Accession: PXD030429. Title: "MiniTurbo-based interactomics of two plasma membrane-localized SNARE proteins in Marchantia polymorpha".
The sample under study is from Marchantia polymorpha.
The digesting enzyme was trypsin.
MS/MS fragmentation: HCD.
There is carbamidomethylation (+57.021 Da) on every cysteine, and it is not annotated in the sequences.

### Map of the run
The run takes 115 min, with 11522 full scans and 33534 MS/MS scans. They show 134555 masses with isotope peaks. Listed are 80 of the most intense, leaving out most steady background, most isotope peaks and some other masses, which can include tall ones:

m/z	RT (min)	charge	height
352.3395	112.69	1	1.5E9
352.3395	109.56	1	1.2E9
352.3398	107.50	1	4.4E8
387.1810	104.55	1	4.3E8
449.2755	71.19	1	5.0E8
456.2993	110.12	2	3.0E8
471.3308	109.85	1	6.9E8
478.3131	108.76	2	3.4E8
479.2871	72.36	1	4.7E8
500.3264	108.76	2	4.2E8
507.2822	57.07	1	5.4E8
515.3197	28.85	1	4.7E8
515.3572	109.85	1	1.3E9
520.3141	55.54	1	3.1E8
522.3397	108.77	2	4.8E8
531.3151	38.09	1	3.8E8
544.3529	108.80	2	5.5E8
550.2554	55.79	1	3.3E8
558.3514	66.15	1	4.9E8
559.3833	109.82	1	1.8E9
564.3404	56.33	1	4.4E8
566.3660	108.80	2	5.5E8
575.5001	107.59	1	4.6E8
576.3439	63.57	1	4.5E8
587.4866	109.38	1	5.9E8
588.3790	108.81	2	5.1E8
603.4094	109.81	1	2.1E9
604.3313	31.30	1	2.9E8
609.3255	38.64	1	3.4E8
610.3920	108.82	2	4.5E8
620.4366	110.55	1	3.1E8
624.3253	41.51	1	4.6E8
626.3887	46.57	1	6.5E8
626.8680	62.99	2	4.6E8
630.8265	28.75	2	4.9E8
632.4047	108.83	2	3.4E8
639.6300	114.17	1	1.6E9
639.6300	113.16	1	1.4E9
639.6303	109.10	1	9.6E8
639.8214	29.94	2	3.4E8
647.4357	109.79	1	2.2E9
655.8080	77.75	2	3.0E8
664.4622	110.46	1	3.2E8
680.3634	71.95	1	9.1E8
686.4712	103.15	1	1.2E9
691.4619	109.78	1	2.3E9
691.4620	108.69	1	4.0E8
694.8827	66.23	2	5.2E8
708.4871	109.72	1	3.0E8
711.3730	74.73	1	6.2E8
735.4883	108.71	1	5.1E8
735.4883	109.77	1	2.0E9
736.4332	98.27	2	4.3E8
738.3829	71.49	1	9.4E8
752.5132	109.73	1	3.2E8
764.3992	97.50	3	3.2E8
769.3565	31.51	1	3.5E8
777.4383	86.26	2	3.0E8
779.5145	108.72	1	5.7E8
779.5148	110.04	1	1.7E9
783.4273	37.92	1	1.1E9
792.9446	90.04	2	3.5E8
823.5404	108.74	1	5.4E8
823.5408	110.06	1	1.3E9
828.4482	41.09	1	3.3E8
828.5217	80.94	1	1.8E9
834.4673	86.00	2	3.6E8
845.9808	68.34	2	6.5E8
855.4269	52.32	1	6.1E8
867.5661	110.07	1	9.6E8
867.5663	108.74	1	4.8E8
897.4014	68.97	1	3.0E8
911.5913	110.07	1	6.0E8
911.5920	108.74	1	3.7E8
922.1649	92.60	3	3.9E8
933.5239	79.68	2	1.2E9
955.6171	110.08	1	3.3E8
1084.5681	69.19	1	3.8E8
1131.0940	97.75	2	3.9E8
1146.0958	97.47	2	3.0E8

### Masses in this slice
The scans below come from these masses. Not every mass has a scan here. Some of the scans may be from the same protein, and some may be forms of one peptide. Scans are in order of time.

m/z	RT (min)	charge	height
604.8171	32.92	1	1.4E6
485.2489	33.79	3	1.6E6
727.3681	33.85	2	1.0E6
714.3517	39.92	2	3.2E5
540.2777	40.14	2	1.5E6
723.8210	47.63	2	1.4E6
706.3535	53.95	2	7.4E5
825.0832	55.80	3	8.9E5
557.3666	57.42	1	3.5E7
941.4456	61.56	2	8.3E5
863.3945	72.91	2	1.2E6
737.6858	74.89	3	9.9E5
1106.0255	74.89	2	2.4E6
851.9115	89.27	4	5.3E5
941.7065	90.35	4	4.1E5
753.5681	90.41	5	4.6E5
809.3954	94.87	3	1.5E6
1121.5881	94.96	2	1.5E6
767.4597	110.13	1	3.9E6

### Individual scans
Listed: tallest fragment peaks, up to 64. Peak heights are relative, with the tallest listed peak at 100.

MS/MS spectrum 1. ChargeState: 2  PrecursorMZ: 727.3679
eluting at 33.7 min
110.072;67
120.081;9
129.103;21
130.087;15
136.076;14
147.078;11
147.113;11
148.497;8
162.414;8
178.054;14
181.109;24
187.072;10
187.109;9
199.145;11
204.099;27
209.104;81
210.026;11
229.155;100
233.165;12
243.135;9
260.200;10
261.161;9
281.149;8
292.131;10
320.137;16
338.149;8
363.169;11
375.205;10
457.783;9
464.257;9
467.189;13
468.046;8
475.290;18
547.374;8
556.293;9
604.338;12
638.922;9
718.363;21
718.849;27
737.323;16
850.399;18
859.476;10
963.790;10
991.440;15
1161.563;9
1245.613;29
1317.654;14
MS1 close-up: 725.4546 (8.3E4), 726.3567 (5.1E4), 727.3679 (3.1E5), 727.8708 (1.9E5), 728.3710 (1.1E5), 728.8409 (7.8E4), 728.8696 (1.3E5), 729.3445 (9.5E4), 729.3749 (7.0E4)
Assigned peaks: 110.072 [imm H], 129.103 [y1-H2O+], 130.087 [y1-NH3+], 147.113 [y1+], 181.109 [a2+], 209.104 [b2+], 243.135 [int(IE)], 260.200 [y2+], 320.137 [b3-H2O+], 338.149 [b3+], 467.189 [b4+], 475.290 [y4+], 604.338 [y5+], 718.363 [precursor-H2O++], 718.849 [precursor-NH3++], 737.323 [b7+], 850.399 [b8+], 859.476 [y8+], 1245.613 [y11+]
Candidates:
#1 HAEEQAAIETNIK: almost certain, 99%

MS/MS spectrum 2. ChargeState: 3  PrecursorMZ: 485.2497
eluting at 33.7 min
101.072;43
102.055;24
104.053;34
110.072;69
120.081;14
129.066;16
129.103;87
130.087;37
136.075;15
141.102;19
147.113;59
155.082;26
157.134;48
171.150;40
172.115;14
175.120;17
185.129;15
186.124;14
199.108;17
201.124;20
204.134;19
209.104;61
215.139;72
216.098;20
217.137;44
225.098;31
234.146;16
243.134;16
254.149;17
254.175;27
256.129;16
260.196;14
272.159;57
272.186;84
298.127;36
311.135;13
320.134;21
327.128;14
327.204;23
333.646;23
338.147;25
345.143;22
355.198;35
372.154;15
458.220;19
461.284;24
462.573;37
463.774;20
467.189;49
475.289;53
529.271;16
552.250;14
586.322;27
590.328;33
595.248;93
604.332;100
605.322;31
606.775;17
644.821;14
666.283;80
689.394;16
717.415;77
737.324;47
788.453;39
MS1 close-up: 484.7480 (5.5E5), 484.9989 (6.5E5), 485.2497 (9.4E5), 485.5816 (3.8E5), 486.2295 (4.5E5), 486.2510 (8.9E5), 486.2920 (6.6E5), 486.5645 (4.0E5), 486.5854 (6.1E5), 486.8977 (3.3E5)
Same neutral mass as scan 1, in a different charge state and at about the same time. The peaks in common include that scan's b2+, b3+, b4+, b7+, y1+, y2+, y4+ and y5+.
Assigned peaks: 101.072 [imm Q], 102.055 [imm E], 110.072 [imm H], 129.103 [y1-H2O+], 130.087 [y1-NH3+], 147.113 [y1+], 157.134 [int(AI-CO)], 185.129 [int(AI)], 209.104 [b2+], 215.139 [int(IE-CO)], 216.098 [int(TN)], 243.134 [int(IE)], 260.196 [y2+], 298.127 [b5++], 320.134 [b3-H2O+], 327.128 [int(ETN-H2O)], 333.646 [b6++], 338.147 [b3+], 345.143 [int(ETN)], 467.189 [b4+], 475.289 [y4+], 586.322 [y5-H2O+], 595.248 [b5+], 604.332 [y5+], 666.283 [b6+], 717.415 [y6+], 737.324 [b7+], 788.453 [y7+]
Candidates:
#1 HAEEQAAIETNIK: almost certain, 99%

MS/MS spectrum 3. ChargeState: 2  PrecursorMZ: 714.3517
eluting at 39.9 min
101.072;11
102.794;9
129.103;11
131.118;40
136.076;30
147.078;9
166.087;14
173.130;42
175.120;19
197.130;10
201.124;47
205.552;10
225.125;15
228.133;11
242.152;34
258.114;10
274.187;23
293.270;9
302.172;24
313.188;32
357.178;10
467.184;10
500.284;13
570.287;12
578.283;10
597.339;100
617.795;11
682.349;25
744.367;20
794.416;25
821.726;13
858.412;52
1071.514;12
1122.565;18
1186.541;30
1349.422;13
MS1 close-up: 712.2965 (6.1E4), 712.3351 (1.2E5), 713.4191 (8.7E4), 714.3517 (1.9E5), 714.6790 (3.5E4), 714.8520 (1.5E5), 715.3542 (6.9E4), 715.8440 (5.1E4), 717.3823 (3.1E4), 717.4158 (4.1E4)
Assigned peaks: 101.072 [imm Q], 175.120 [y1+], 225.125 [b2-NH3+], 242.152 [b2+], 274.187 [y2+], 357.178 [b3+], 500.284 [y4+], 570.287 [b5+], 597.339 [y5+], 682.349 [precursor-CH4SO++], 744.367 [y6+], 794.416 [y7-CH4SO+], 858.412 [y7+], 1071.514 [y9+], 1186.541 [y10+]
Candidates:
#1 LQDNVNM(ox)PPEVR: almost certain, 99%

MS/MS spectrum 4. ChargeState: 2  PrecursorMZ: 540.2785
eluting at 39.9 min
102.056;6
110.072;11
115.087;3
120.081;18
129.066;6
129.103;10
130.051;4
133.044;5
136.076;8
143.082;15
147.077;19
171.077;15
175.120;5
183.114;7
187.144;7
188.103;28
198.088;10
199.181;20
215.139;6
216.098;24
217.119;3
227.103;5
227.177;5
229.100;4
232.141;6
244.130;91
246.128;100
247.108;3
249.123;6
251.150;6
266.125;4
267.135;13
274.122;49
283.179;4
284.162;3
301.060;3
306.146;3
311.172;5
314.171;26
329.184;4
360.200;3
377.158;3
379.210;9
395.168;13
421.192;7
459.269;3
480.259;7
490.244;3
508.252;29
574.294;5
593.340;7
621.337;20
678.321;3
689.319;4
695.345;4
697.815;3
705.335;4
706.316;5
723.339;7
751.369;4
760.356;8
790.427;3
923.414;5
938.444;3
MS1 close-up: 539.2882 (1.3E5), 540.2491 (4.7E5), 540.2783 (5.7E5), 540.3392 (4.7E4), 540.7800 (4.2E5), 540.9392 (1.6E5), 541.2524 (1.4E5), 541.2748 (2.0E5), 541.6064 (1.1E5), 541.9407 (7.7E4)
Assigned peaks: 102.056 [imm E], 110.072 [imm H], 129.066 [y1-H2O+], 130.051 [y1-NH3+], 147.077 [y1+], 188.103 [a2+], 198.088 [b2-H2O+], 216.098 [b2+], 227.103 [y2-NH3+], 244.130 [y2+], 311.172 [b3-H2O+], 329.184 [b3+], 377.158 [int(EQH-H2O)], 379.210 [int(QHI)], 395.168 [int(EQH)], 508.252 [int(LEQH)], 695.345 [a6+], 705.335 [b6-H2O+], 706.316 [b6-NH3+], 723.339 [b6+], 751.369 [y6+]
Candidates:
#1 NTLEQHIPQ: almost certain, 99%

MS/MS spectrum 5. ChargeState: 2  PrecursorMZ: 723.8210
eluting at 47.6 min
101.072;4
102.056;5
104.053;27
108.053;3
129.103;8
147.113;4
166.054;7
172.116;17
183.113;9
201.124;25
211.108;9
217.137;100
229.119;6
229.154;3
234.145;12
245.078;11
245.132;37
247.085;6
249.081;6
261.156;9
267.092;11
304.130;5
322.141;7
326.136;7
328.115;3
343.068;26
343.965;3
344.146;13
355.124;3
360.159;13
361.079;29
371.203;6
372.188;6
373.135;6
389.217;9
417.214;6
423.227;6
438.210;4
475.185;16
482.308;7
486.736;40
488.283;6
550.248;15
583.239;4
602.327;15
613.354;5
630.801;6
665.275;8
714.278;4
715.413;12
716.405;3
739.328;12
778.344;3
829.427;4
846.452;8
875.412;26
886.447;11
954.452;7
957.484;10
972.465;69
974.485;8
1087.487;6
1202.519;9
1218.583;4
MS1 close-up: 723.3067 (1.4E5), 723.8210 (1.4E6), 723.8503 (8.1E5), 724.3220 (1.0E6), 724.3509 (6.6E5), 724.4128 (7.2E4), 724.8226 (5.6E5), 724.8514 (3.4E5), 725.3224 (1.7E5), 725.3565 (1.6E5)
Assigned peaks: 104.053 [imm M], 129.103 [y1-H2O+], 147.113 [y1+], 217.137 [a2+], 234.145 [y2+], 245.132 [b2+], 328.115 [int(DDP)], 360.159 [b3+], 423.227 [int(DPPL)], 438.210 [y9++], 475.185 [b4+], 486.736 [y10++], 550.248 [y6+], 665.275 [y7+], 875.412 [y9+], 954.452 [y10-H2O+], 972.465 [y10+], 1087.487 [y11+], 1202.519 [y12+]
Candidates:
#1 MLDDPPLDGGSDSK: highly likely, 90%
Probably co-isolated: EVDEQMINVQNK, 2+, precursor 723.85. Ions: 229.119 [b2+], 261.156 [y2+], 344.146 [b3+], 389.217 [y3+], 488.283 [y4+], 602.327 [y5+], 715.413 [y6+], 846.452 [y7+], 1218.583 [y10+]

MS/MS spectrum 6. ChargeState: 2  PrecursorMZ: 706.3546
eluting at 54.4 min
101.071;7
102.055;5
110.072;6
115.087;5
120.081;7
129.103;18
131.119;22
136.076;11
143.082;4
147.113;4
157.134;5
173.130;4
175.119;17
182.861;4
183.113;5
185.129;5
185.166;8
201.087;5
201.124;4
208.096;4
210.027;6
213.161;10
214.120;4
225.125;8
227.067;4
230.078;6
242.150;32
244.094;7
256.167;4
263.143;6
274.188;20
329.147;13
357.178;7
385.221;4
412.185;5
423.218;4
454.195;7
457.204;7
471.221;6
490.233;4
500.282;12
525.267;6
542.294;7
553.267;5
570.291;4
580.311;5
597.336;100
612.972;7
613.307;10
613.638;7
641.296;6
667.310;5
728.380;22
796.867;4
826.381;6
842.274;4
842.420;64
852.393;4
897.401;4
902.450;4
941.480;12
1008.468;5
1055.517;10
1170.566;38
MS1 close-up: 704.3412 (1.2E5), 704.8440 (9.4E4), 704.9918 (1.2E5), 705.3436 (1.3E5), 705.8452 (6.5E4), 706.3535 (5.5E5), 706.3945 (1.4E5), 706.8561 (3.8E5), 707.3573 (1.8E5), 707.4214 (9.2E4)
Relative to scan 3, the neutral mass is about 15.99 Da lighter. Shared peaks include that scan's b2+, b3+, b5+, y1+, y2+, y4+ and y5+. Moved by the same mass: that scan's y6+ to 728.380, y7+ to 842.420, y10+ to 1170.566.
Assigned peaks: 101.071 [imm Q], 102.055 [imm E], 175.119 [y1+], 214.120 [int(NV)], 225.125 [b2-NH3+], 230.078 [int(DN)], 242.150 [b2+], 244.094 [int(QD)], 274.188 [y2+], 329.147 [int(DNV)], 357.178 [b3+], 385.221 [y3-H2O+], 454.195 [b4-NH3+], 457.204 [int(QDNV)], 471.221 [b4+], 500.282 [y4+], 542.294 [a5+], 553.267 [b5-NH3+], 570.291 [b5+], 580.311 [y5-NH3+], 597.336 [y5+], 641.296 [y11-NH3++], 667.310 [b6-NH3+], 728.380 [y6+], 842.420 [y7+], 941.480 [y8+], 1170.566 [y10+]
Candidates:
#1 LQDNVNMPPEVR: almost certain, 99%

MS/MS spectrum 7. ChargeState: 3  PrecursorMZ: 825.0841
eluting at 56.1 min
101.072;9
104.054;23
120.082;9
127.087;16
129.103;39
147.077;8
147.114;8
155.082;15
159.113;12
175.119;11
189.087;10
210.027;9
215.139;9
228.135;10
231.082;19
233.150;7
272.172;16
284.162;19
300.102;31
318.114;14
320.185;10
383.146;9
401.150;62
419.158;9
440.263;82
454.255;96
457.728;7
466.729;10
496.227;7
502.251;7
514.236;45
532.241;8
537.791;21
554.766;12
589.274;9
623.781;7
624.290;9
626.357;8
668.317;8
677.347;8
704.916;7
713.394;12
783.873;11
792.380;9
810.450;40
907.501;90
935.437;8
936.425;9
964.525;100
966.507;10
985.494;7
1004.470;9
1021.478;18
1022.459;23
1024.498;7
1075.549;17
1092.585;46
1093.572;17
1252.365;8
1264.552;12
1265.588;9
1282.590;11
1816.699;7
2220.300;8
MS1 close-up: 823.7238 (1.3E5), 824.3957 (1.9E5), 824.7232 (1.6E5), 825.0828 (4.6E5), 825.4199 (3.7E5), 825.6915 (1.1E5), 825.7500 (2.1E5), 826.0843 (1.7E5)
Assigned peaks: 101.072 [imm Q], 120.082 [imm F], 127.087 [int(GP-CO)], 155.082 [int(GP)], 175.119 [y1+], 228.135 [int(VQ)], 272.172 [y2+], 284.162 [int(SVP)], 440.263 [y4+], 454.255 [y9++], 466.729 [b9-H2O++], 502.251 [b10-H2O++], 537.791 [y11-H2O++], 554.766 [b11++], 589.274 [b12-H2O++], 626.357 [y6+], 713.394 [y7+], 783.873 [b16++], 810.450 [y8+], 907.501 [y9+], 964.525 [y10+], 1004.470 [b10-NH3+], 1075.549 [y11-NH3+], 1092.585 [y11+], 1282.590 [b13+]
Candidates:
#1 KVSFAENSSASSSVQGPPSSVPAPR: almost certain, 99%

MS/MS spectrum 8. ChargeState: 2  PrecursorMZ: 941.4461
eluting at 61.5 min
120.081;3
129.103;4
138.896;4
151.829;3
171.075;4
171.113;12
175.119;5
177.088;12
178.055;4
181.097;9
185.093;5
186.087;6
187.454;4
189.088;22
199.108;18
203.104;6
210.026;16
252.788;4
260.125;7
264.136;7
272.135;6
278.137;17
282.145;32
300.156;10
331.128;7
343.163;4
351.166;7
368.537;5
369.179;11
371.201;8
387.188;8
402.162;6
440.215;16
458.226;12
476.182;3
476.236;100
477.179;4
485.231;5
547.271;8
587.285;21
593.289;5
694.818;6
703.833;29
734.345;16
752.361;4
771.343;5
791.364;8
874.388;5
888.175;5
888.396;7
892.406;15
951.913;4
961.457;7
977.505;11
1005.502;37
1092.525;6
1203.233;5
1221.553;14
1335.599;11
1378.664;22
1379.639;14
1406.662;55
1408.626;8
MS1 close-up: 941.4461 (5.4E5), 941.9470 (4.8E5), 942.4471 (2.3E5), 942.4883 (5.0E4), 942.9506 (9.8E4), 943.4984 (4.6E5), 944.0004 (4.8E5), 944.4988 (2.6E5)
Assigned peaks: 120.081 [imm F], 171.075 [int(TS-H2O)], 171.113 [int(PT-CO)], 177.088 [y2+], 181.097 [int(PT-H2O)], 185.093 [int(TT-H2O)], 186.087 [int(NA)], 189.088 [int(TS)], 199.108 [int(PT)], 203.104 [int(TT)], 260.125 [y3-H2O+], 272.135 [b2+], 278.137 [y3+], 282.145 [int(PTT-H2O)], 300.156 [int(PTT)], 371.201 [b3+], 387.188 [int(PTTS)], 402.162 [int(SENA)], 458.226 [y5-H2O+], 476.236 [y5+], 547.271 [y6+], 587.285 [b5+], 694.818 [b13-H2O++], 703.833 [b13++], 734.345 [b6+], 752.361 [b14++], 791.364 [b7+], 874.388 [b8-H2O+], 888.396 [b17-NH3++], 892.406 [b8+], 977.505 [a9+], 1005.502 [b9+], 1092.525 [b10+], 1221.553 [b11+], 1335.599 [b12+], 1378.664 [a13+], 1406.662 [b13+]
Candidates:
#1 RDVSEFGTISENAPTTSA: almost certain, 99%

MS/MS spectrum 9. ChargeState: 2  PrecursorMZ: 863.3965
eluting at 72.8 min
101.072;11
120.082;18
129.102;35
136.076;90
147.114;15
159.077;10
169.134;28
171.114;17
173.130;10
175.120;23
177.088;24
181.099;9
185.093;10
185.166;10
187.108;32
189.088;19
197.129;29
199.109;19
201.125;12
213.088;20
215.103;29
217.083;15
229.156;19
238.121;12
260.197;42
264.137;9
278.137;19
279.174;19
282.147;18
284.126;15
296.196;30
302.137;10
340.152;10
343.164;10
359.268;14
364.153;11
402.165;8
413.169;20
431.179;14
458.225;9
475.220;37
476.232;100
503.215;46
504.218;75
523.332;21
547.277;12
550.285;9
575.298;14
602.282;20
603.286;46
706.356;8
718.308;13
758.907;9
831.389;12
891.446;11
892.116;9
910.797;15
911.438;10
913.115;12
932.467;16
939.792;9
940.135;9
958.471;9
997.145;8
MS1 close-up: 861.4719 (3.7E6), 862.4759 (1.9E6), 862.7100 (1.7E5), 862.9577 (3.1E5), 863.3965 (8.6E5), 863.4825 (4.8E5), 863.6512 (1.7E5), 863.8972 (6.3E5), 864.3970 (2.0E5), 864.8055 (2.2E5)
Compared with scan 8, the neutral mass is about 156.10 Da lighter. The peaks in common include scan 8's y2+, y3+, y5+ and y6+. Shifted by that mass: scan 8's b3+ to 215.103 (b2+ here), b5+ to 431.179 (b4+ here).
Assigned peaks: 120.082 [imm F], 159.077 [y2-H2O+], 177.088 [y2+], 187.108 [a2+], 215.103 [b2+], 278.137 [y3+], 284.126 [b3-H2O+], 302.137 [b3+], 364.153 [int(SEF)], 402.165 [int(SENA)], 413.169 [b4-H2O+], 431.179 [b4+], 458.225 [y5-H2O+], 476.232 [y5+], 547.277 [y6+], 718.308 [b7-H2O+], 831.389 [b8-H2O+]
Candidates:
#1 DVSEFGTISENAPTTSA: highly likely, 90%

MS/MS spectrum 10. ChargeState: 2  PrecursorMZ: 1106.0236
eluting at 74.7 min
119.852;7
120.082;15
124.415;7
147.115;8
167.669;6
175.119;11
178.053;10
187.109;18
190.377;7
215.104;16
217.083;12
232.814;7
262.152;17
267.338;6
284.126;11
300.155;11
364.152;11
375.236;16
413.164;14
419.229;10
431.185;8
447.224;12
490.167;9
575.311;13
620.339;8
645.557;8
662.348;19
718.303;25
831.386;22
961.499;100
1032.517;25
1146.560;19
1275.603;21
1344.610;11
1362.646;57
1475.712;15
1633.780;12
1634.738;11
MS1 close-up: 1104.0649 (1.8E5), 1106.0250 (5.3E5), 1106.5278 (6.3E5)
Compared with scan 9, the neutral mass is about 485.25 Da heavier. The peaks in common include that scan's b2+ and b4+. Moved by the same mass: scan 9's y2+ to 662.348 (y6+ here), y5+ to 961.499 (y9+ here), y6+ to 1032.517 (y10+ here).
Assigned peaks: 120.082 [imm F], 175.119 [y1+], 187.109 [a2+], 215.104 [b2+], 217.083 [int(SE)], 262.152 [y2+], 284.126 [b3-H2O+], 300.155 [int(PTT)], 364.152 [int(SEF)], 375.236 [y3+], 413.164 [b4-H2O+], 419.229 [int(FGTI)], 431.185 [b4+], 575.311 [y5+], 662.348 [y6+], 718.303 [b7-H2O+], 831.386 [b8-H2O+], 961.499 [y9+], 1032.517 [y10+], 1146.560 [y11+], 1275.603 [y12+], 1362.646 [y13+], 1475.712 [y14+], 1633.780 [y16+]
Candidates:
#1 DVSEFGTISENAPTTSAELSR: almost certain, 99%

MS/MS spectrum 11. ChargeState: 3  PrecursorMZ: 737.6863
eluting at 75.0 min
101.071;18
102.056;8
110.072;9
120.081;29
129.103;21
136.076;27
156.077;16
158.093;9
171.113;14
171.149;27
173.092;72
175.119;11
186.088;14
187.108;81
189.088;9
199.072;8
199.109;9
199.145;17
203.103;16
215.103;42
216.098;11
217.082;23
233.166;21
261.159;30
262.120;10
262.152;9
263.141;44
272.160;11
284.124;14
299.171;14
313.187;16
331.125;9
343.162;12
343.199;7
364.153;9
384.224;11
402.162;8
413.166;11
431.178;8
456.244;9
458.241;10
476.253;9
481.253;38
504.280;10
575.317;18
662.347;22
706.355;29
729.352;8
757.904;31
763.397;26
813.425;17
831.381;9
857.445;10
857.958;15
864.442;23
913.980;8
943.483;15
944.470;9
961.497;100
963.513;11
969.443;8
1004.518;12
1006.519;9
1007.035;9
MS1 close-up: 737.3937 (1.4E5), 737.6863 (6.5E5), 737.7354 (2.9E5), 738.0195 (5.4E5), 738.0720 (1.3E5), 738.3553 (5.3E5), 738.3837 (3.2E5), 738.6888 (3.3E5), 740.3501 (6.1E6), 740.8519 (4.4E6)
Same neutral mass as scan 10, in a different charge state and at about the same time. Recurring here: scan 10's b2+, b4+, y1+, y2+, y5+, y6+ and y9+.
Assigned peaks: 102.056 [imm E], 120.081 [imm F], 158.093 [y1-NH3+], 171.113 [int(PT-CO)], 175.119 [y1+], 186.088 [int(NA)], 187.108 [a2+], 189.088 [int(TS)], 199.072 [int(SE-H2O)], 199.109 [int(PT)], 203.103 [int(TT)], 215.103 [b2+], 217.082 [int(SE)], 262.152 [y2+], 272.160 [int(GTI)], 284.124 [b3-H2O+], 331.125 [int(SEN)], 364.153 [int(SEF)], 402.162 [int(SENA)], 413.166 [b4-H2O+], 431.178 [b4+], 481.253 [y9++], 504.280 [y4+], 575.317 [y5+], 662.347 [y6+], 763.397 [y7+], 864.442 [y8+], 943.483 [y9-H2O+], 944.470 [y9-NH3+], 961.497 [y9+]
Candidates:
#1 DVSEFGTISENAPTTSAELSR: almost certain, 99%

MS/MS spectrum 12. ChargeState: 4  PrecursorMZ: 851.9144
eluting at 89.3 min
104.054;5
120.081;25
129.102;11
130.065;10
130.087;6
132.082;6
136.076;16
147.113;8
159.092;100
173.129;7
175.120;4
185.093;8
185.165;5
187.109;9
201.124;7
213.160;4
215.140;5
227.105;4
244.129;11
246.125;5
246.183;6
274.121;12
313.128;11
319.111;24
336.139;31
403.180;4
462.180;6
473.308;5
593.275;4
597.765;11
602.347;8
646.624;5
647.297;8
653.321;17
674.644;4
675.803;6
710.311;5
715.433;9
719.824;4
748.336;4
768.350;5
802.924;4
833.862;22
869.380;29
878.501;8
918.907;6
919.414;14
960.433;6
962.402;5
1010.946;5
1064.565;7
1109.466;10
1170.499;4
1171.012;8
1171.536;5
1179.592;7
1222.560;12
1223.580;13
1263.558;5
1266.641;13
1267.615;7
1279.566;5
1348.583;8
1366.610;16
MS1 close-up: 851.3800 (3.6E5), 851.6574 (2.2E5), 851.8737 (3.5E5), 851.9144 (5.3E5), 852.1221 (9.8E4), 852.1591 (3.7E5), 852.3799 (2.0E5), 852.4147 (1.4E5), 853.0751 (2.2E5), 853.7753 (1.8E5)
Assigned peaks: 104.054 [imm M], 129.102 [y1-H2O+], 130.087 [y1-NH3+], 136.076 [imm Y], 147.113 [y1+], 159.092 [imm W], 173.129 [int(VT-CO)], 185.165 [int(IV-CO)], 187.109 [int(VS)], 201.124 [int(VT)], 213.160 [int(IV)], 227.105 [int(PE)], 244.129 [int(VGS)], 246.183 [y2+], 403.180 [b3+], 473.308 [y4+], 597.765 [b10++], 602.347 [y5+], 646.624 [b19+++], 647.297 [b11++], 653.321 [b5+], 675.803 [b12++], 710.311 [b13-H2O++], 715.433 [y6+], 833.862 [b16++], 869.380 [b17++], 878.501 [y7+], 918.907 [b18++], 919.414 [b18++ 13C], 960.433 [b19-H2O++], 1010.946 [b20-H2O++], 1064.565 [y8+], 1179.592 [y9+], 1263.558 [b24++], 1266.641 [y10+]
Candidates:
#1 MRDLHPEEGEVGSGGDAVTTVSDWYIENIVK at M+1: highly likely, 90%

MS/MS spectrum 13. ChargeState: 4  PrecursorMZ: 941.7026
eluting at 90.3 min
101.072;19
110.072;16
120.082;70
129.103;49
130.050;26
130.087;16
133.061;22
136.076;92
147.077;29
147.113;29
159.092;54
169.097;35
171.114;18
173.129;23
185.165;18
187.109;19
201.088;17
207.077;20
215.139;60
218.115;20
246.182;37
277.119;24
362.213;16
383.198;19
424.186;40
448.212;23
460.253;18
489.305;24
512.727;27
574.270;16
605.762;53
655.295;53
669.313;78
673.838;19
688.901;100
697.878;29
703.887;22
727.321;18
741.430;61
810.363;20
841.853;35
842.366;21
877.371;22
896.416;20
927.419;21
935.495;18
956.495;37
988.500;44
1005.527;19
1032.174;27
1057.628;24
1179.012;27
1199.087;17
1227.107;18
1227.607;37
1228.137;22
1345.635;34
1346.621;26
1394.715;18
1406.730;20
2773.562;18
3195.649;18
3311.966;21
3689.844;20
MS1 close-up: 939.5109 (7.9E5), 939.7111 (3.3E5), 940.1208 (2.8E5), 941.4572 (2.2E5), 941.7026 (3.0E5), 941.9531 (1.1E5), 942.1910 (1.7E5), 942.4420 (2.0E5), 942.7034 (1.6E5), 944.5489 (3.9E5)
Assigned peaks: 110.072 [imm H], 129.103 [y1-H2O+], 130.087 [y1-NH3+], 136.076 [imm Y], 147.113 [y1+], 159.092 [imm W], 246.182 [y2+], 448.212 [b7++], 489.305 [y4+], 512.727 [b8++], 605.762 [b10++], 655.295 [b11++], 669.313 [b5+], 703.887 [y11++], 727.321 [b13++], 841.853 [b16++], 877.371 [b17++], 1057.628 [y9+], 1227.107 [y23++], 1227.607 [y23++ 13C]
Candidates:
#1 M(ox)RDLHPEEGEVGSGGDAVTTVSDWYIENIVKDVK at M+2: about even, 45%
#2 M(ox)RDLHPEEGEVGSGGDAVTTVSDWYIEN(deam)IVKDVK at M+1: about even, 45%

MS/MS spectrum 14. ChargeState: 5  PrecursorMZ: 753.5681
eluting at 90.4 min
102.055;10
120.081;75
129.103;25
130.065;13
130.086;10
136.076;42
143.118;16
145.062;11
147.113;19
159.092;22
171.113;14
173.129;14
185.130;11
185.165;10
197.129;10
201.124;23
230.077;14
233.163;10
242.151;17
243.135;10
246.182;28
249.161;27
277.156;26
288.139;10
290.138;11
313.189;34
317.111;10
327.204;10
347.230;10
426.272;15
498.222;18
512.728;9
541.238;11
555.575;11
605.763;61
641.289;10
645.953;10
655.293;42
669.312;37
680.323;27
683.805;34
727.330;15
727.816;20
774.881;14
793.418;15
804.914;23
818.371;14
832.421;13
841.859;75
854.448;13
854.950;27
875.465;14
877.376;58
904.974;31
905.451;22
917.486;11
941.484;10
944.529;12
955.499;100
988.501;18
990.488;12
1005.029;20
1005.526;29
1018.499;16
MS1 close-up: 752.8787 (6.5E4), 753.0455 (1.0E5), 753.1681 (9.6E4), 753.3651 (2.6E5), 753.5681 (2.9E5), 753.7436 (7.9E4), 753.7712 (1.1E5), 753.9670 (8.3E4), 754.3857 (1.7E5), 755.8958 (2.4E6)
Assigned peaks: 102.055 [imm E], 129.103 [y1-H2O+], 130.086 [y1-NH3+], 136.076 [imm Y], 143.118 [int(AV-CO)], 145.062 [int(GS)], 147.113 [y1+], 159.092 [imm W], 171.113 [int(AV)], 173.129 [int(VT-CO)], 201.124 [int(VT)], 230.077 [int(GGD)], 243.135 [int(IE)], 246.182 [y2+], 249.161 [int(YI-CO)], 277.156 [int(YI)], 327.204 [int(NIV)], 512.728 [b8++], 541.238 [b9++], 605.763 [b10++], 655.293 [b11++], 669.312 [b5+], 683.805 [b12++], 727.330 [b13++], 804.914 [y13++], 841.859 [b16++], 854.448 [y14++], 854.950 [y14++ 13C], 877.376 [b17++], 904.974 [y15++], 944.529 [y8+], 955.499 [y16++], 1005.029 [y17++], 1005.526 [y17++ 13C]
Candidates:
#1 M(ox)RDLHPEEGEVGSGGDAVTTVSDWYIENIVKDVK at M+2: highly likely, 90%

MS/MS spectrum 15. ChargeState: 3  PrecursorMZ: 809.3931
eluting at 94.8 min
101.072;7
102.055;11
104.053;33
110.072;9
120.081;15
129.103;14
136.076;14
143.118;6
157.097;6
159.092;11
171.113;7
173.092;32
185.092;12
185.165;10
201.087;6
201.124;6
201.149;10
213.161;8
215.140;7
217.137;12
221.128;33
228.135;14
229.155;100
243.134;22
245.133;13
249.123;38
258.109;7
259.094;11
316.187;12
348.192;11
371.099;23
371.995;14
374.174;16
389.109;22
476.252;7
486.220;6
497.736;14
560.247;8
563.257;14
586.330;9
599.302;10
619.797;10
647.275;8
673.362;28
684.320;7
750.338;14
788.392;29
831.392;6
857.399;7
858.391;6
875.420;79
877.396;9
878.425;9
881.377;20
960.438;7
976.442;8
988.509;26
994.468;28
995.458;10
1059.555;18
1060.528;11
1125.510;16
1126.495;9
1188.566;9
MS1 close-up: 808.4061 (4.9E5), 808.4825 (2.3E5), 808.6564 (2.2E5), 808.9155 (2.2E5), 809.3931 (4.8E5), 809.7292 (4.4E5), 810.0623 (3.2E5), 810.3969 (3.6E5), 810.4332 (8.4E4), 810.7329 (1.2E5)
Assigned peaks: 101.072 [imm Q], 102.055 [imm E], 104.053 [imm M], 120.081 [imm F], 157.097 [int(SP-CO)], 173.092 [int(EA-CO)], 185.092 [int(SP)], 201.087 [int(EA)], 201.124 [int(LS)], 215.140 [int(LE-CO)], 217.137 [int(IM-CO)], 221.128 [a2+], 228.135 [y4-NH3++], 229.155 [y2+], 243.134 [int(LE)], 245.133 [int(IM)], 249.123 [b2+], 316.187 [y3+], 348.192 [b3+], 374.174 [int(MLE)], 476.252 [b4+], 586.330 [y5+], 673.362 [y6+], 788.392 [y7+], 858.391 [y8-NH3+], 875.420 [y8+], 881.377 [b8+], 988.509 [y9+], 994.468 [b9+], 1059.555 [y10+], 1125.510 [b10+]
Candidates:
#1 TFVQCSSAIMLEALSDSNRSPL: almost certain, 99%

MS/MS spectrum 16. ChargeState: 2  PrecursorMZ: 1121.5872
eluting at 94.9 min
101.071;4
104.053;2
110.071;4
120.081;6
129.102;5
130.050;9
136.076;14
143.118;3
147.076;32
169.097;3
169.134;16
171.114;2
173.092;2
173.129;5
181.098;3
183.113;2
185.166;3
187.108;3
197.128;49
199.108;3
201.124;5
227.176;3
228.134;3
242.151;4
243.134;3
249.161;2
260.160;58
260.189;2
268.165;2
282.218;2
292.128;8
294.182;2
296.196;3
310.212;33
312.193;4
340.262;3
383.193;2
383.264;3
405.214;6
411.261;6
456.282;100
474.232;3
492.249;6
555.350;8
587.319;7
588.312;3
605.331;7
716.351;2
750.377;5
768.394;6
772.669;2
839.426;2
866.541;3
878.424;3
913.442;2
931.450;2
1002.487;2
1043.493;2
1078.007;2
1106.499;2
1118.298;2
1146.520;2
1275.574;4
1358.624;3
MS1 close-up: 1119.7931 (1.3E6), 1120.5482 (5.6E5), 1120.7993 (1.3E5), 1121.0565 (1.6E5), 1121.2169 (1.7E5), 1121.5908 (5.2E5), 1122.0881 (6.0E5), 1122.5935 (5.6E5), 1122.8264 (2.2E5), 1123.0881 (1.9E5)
Assigned peaks: 101.071 [imm Q], 130.050 [y1-NH3+], 136.076 [imm Y], 147.076 [y1+], 169.134 [int(VP-CO)], 171.114 [int(TP-CO)], 173.129 [a2+], 181.098 [int(TP-H2O)], 183.113 [b2-H2O+], 197.128 [int(VP)], 199.108 [int(TP)], 201.124 [b2+], 242.151 [y2-H2O+], 243.134 [y2-NH3+], 260.160 [y2+], 292.128 [int(YQ)], 294.182 [int(PTL-H2O)], 296.196 [int(VPV)], 310.212 [int(LVP)], 312.193 [int(PTL)], 405.214 [int(IYQ)], 411.261 [int(PTLV)], 456.282 [y4+], 474.232 [b4-H2O+], 492.249 [b4+], 555.350 [y5+], 587.319 [b5-H2O+], 605.331 [b5+], 750.377 [b6-H2O+], 768.394 [b6+], 866.541 [y8+], 913.442 [b7-H2O+], 931.450 [b7+], 1358.624 [b11-H2O+]
Candidates:
#1 SIYQLYYENTTPTLVPVIQ: almost certain, 99%

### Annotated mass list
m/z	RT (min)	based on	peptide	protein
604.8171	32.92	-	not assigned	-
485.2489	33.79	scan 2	HAEEQAAIETNIK	Uncharacterized protein (A0AAF6B6J3)
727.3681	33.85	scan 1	HAEEQAAIETNIK	Uncharacterized protein (A0AAF6B6J3)
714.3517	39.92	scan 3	LQDNVNM(ox)PPEVR	Uncharacterized protein (A0AAF6B6J3)
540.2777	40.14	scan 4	NTLEQHIPQ	Uncharacterized protein (A0AAF6B6J3)
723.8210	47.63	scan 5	MLDDPPLDGGSDSK	Uncharacterized protein (A0AAF6B6J3)
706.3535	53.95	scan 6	LQDNVNMPPEVR	Uncharacterized protein (A0AAF6B6J3)
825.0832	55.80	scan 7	KVSFAENSSASSSVQGPPSSVPAPR	Uncharacterized protein (A0AAF6B6J3)
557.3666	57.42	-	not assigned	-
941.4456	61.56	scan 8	RDVSEFGTISENAPTTSA	Uncharacterized protein (A0AAF6B6J3)
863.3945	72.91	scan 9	DVSEFGTISENAPTTSA	Uncharacterized protein (A0AAF6B6J3)
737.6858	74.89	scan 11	DVSEFGTISENAPTTSAELSR	Uncharacterized protein (A0AAF6B6J3)
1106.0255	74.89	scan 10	DVSEFGTISENAPTTSAELSR	Uncharacterized protein (A0AAF6B6J3)
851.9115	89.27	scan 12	MRDLHPEEGEVGSGGDAVTTVSDWYIENIVK at M+1	Uncharacterized protein (A0AAF6B6J3)
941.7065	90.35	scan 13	M(ox)RDLHPEEGEVGSGGDAVTTVSDWYIENIVKDVK at M+2 (uncertain)	Uncharacterized protein (A0AAF6B6J3)
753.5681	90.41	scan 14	M(ox)RDLHPEEGEVGSGGDAVTTVSDWYIENIVKDVK at M+2	Uncharacterized protein (A0AAF6B6J3)
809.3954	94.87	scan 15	TFVQCSSAIMLEALSDSNRSPL	Uncharacterized protein (A0AAF6B6J3)
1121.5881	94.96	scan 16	SIYQLYYENTTPTLVPVIQ	Uncharacterized protein (A0AAF6B6J3)
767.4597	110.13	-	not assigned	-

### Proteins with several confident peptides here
- Scans 1, 2, 3, 4, 5, 6, 7, 8, 9, 10, 11, 12, 13, 14, 15 and 16: 12 peptides of Uncharacterized protein (Mp_4g05140, A0AAF6B6J3). These scans cover residues 896-929, 1190-1214, 1219-1240, 1260-1268, 1273-1291, 1308-1329, 1349-1362 and 1381-1405 of its 1420 residues.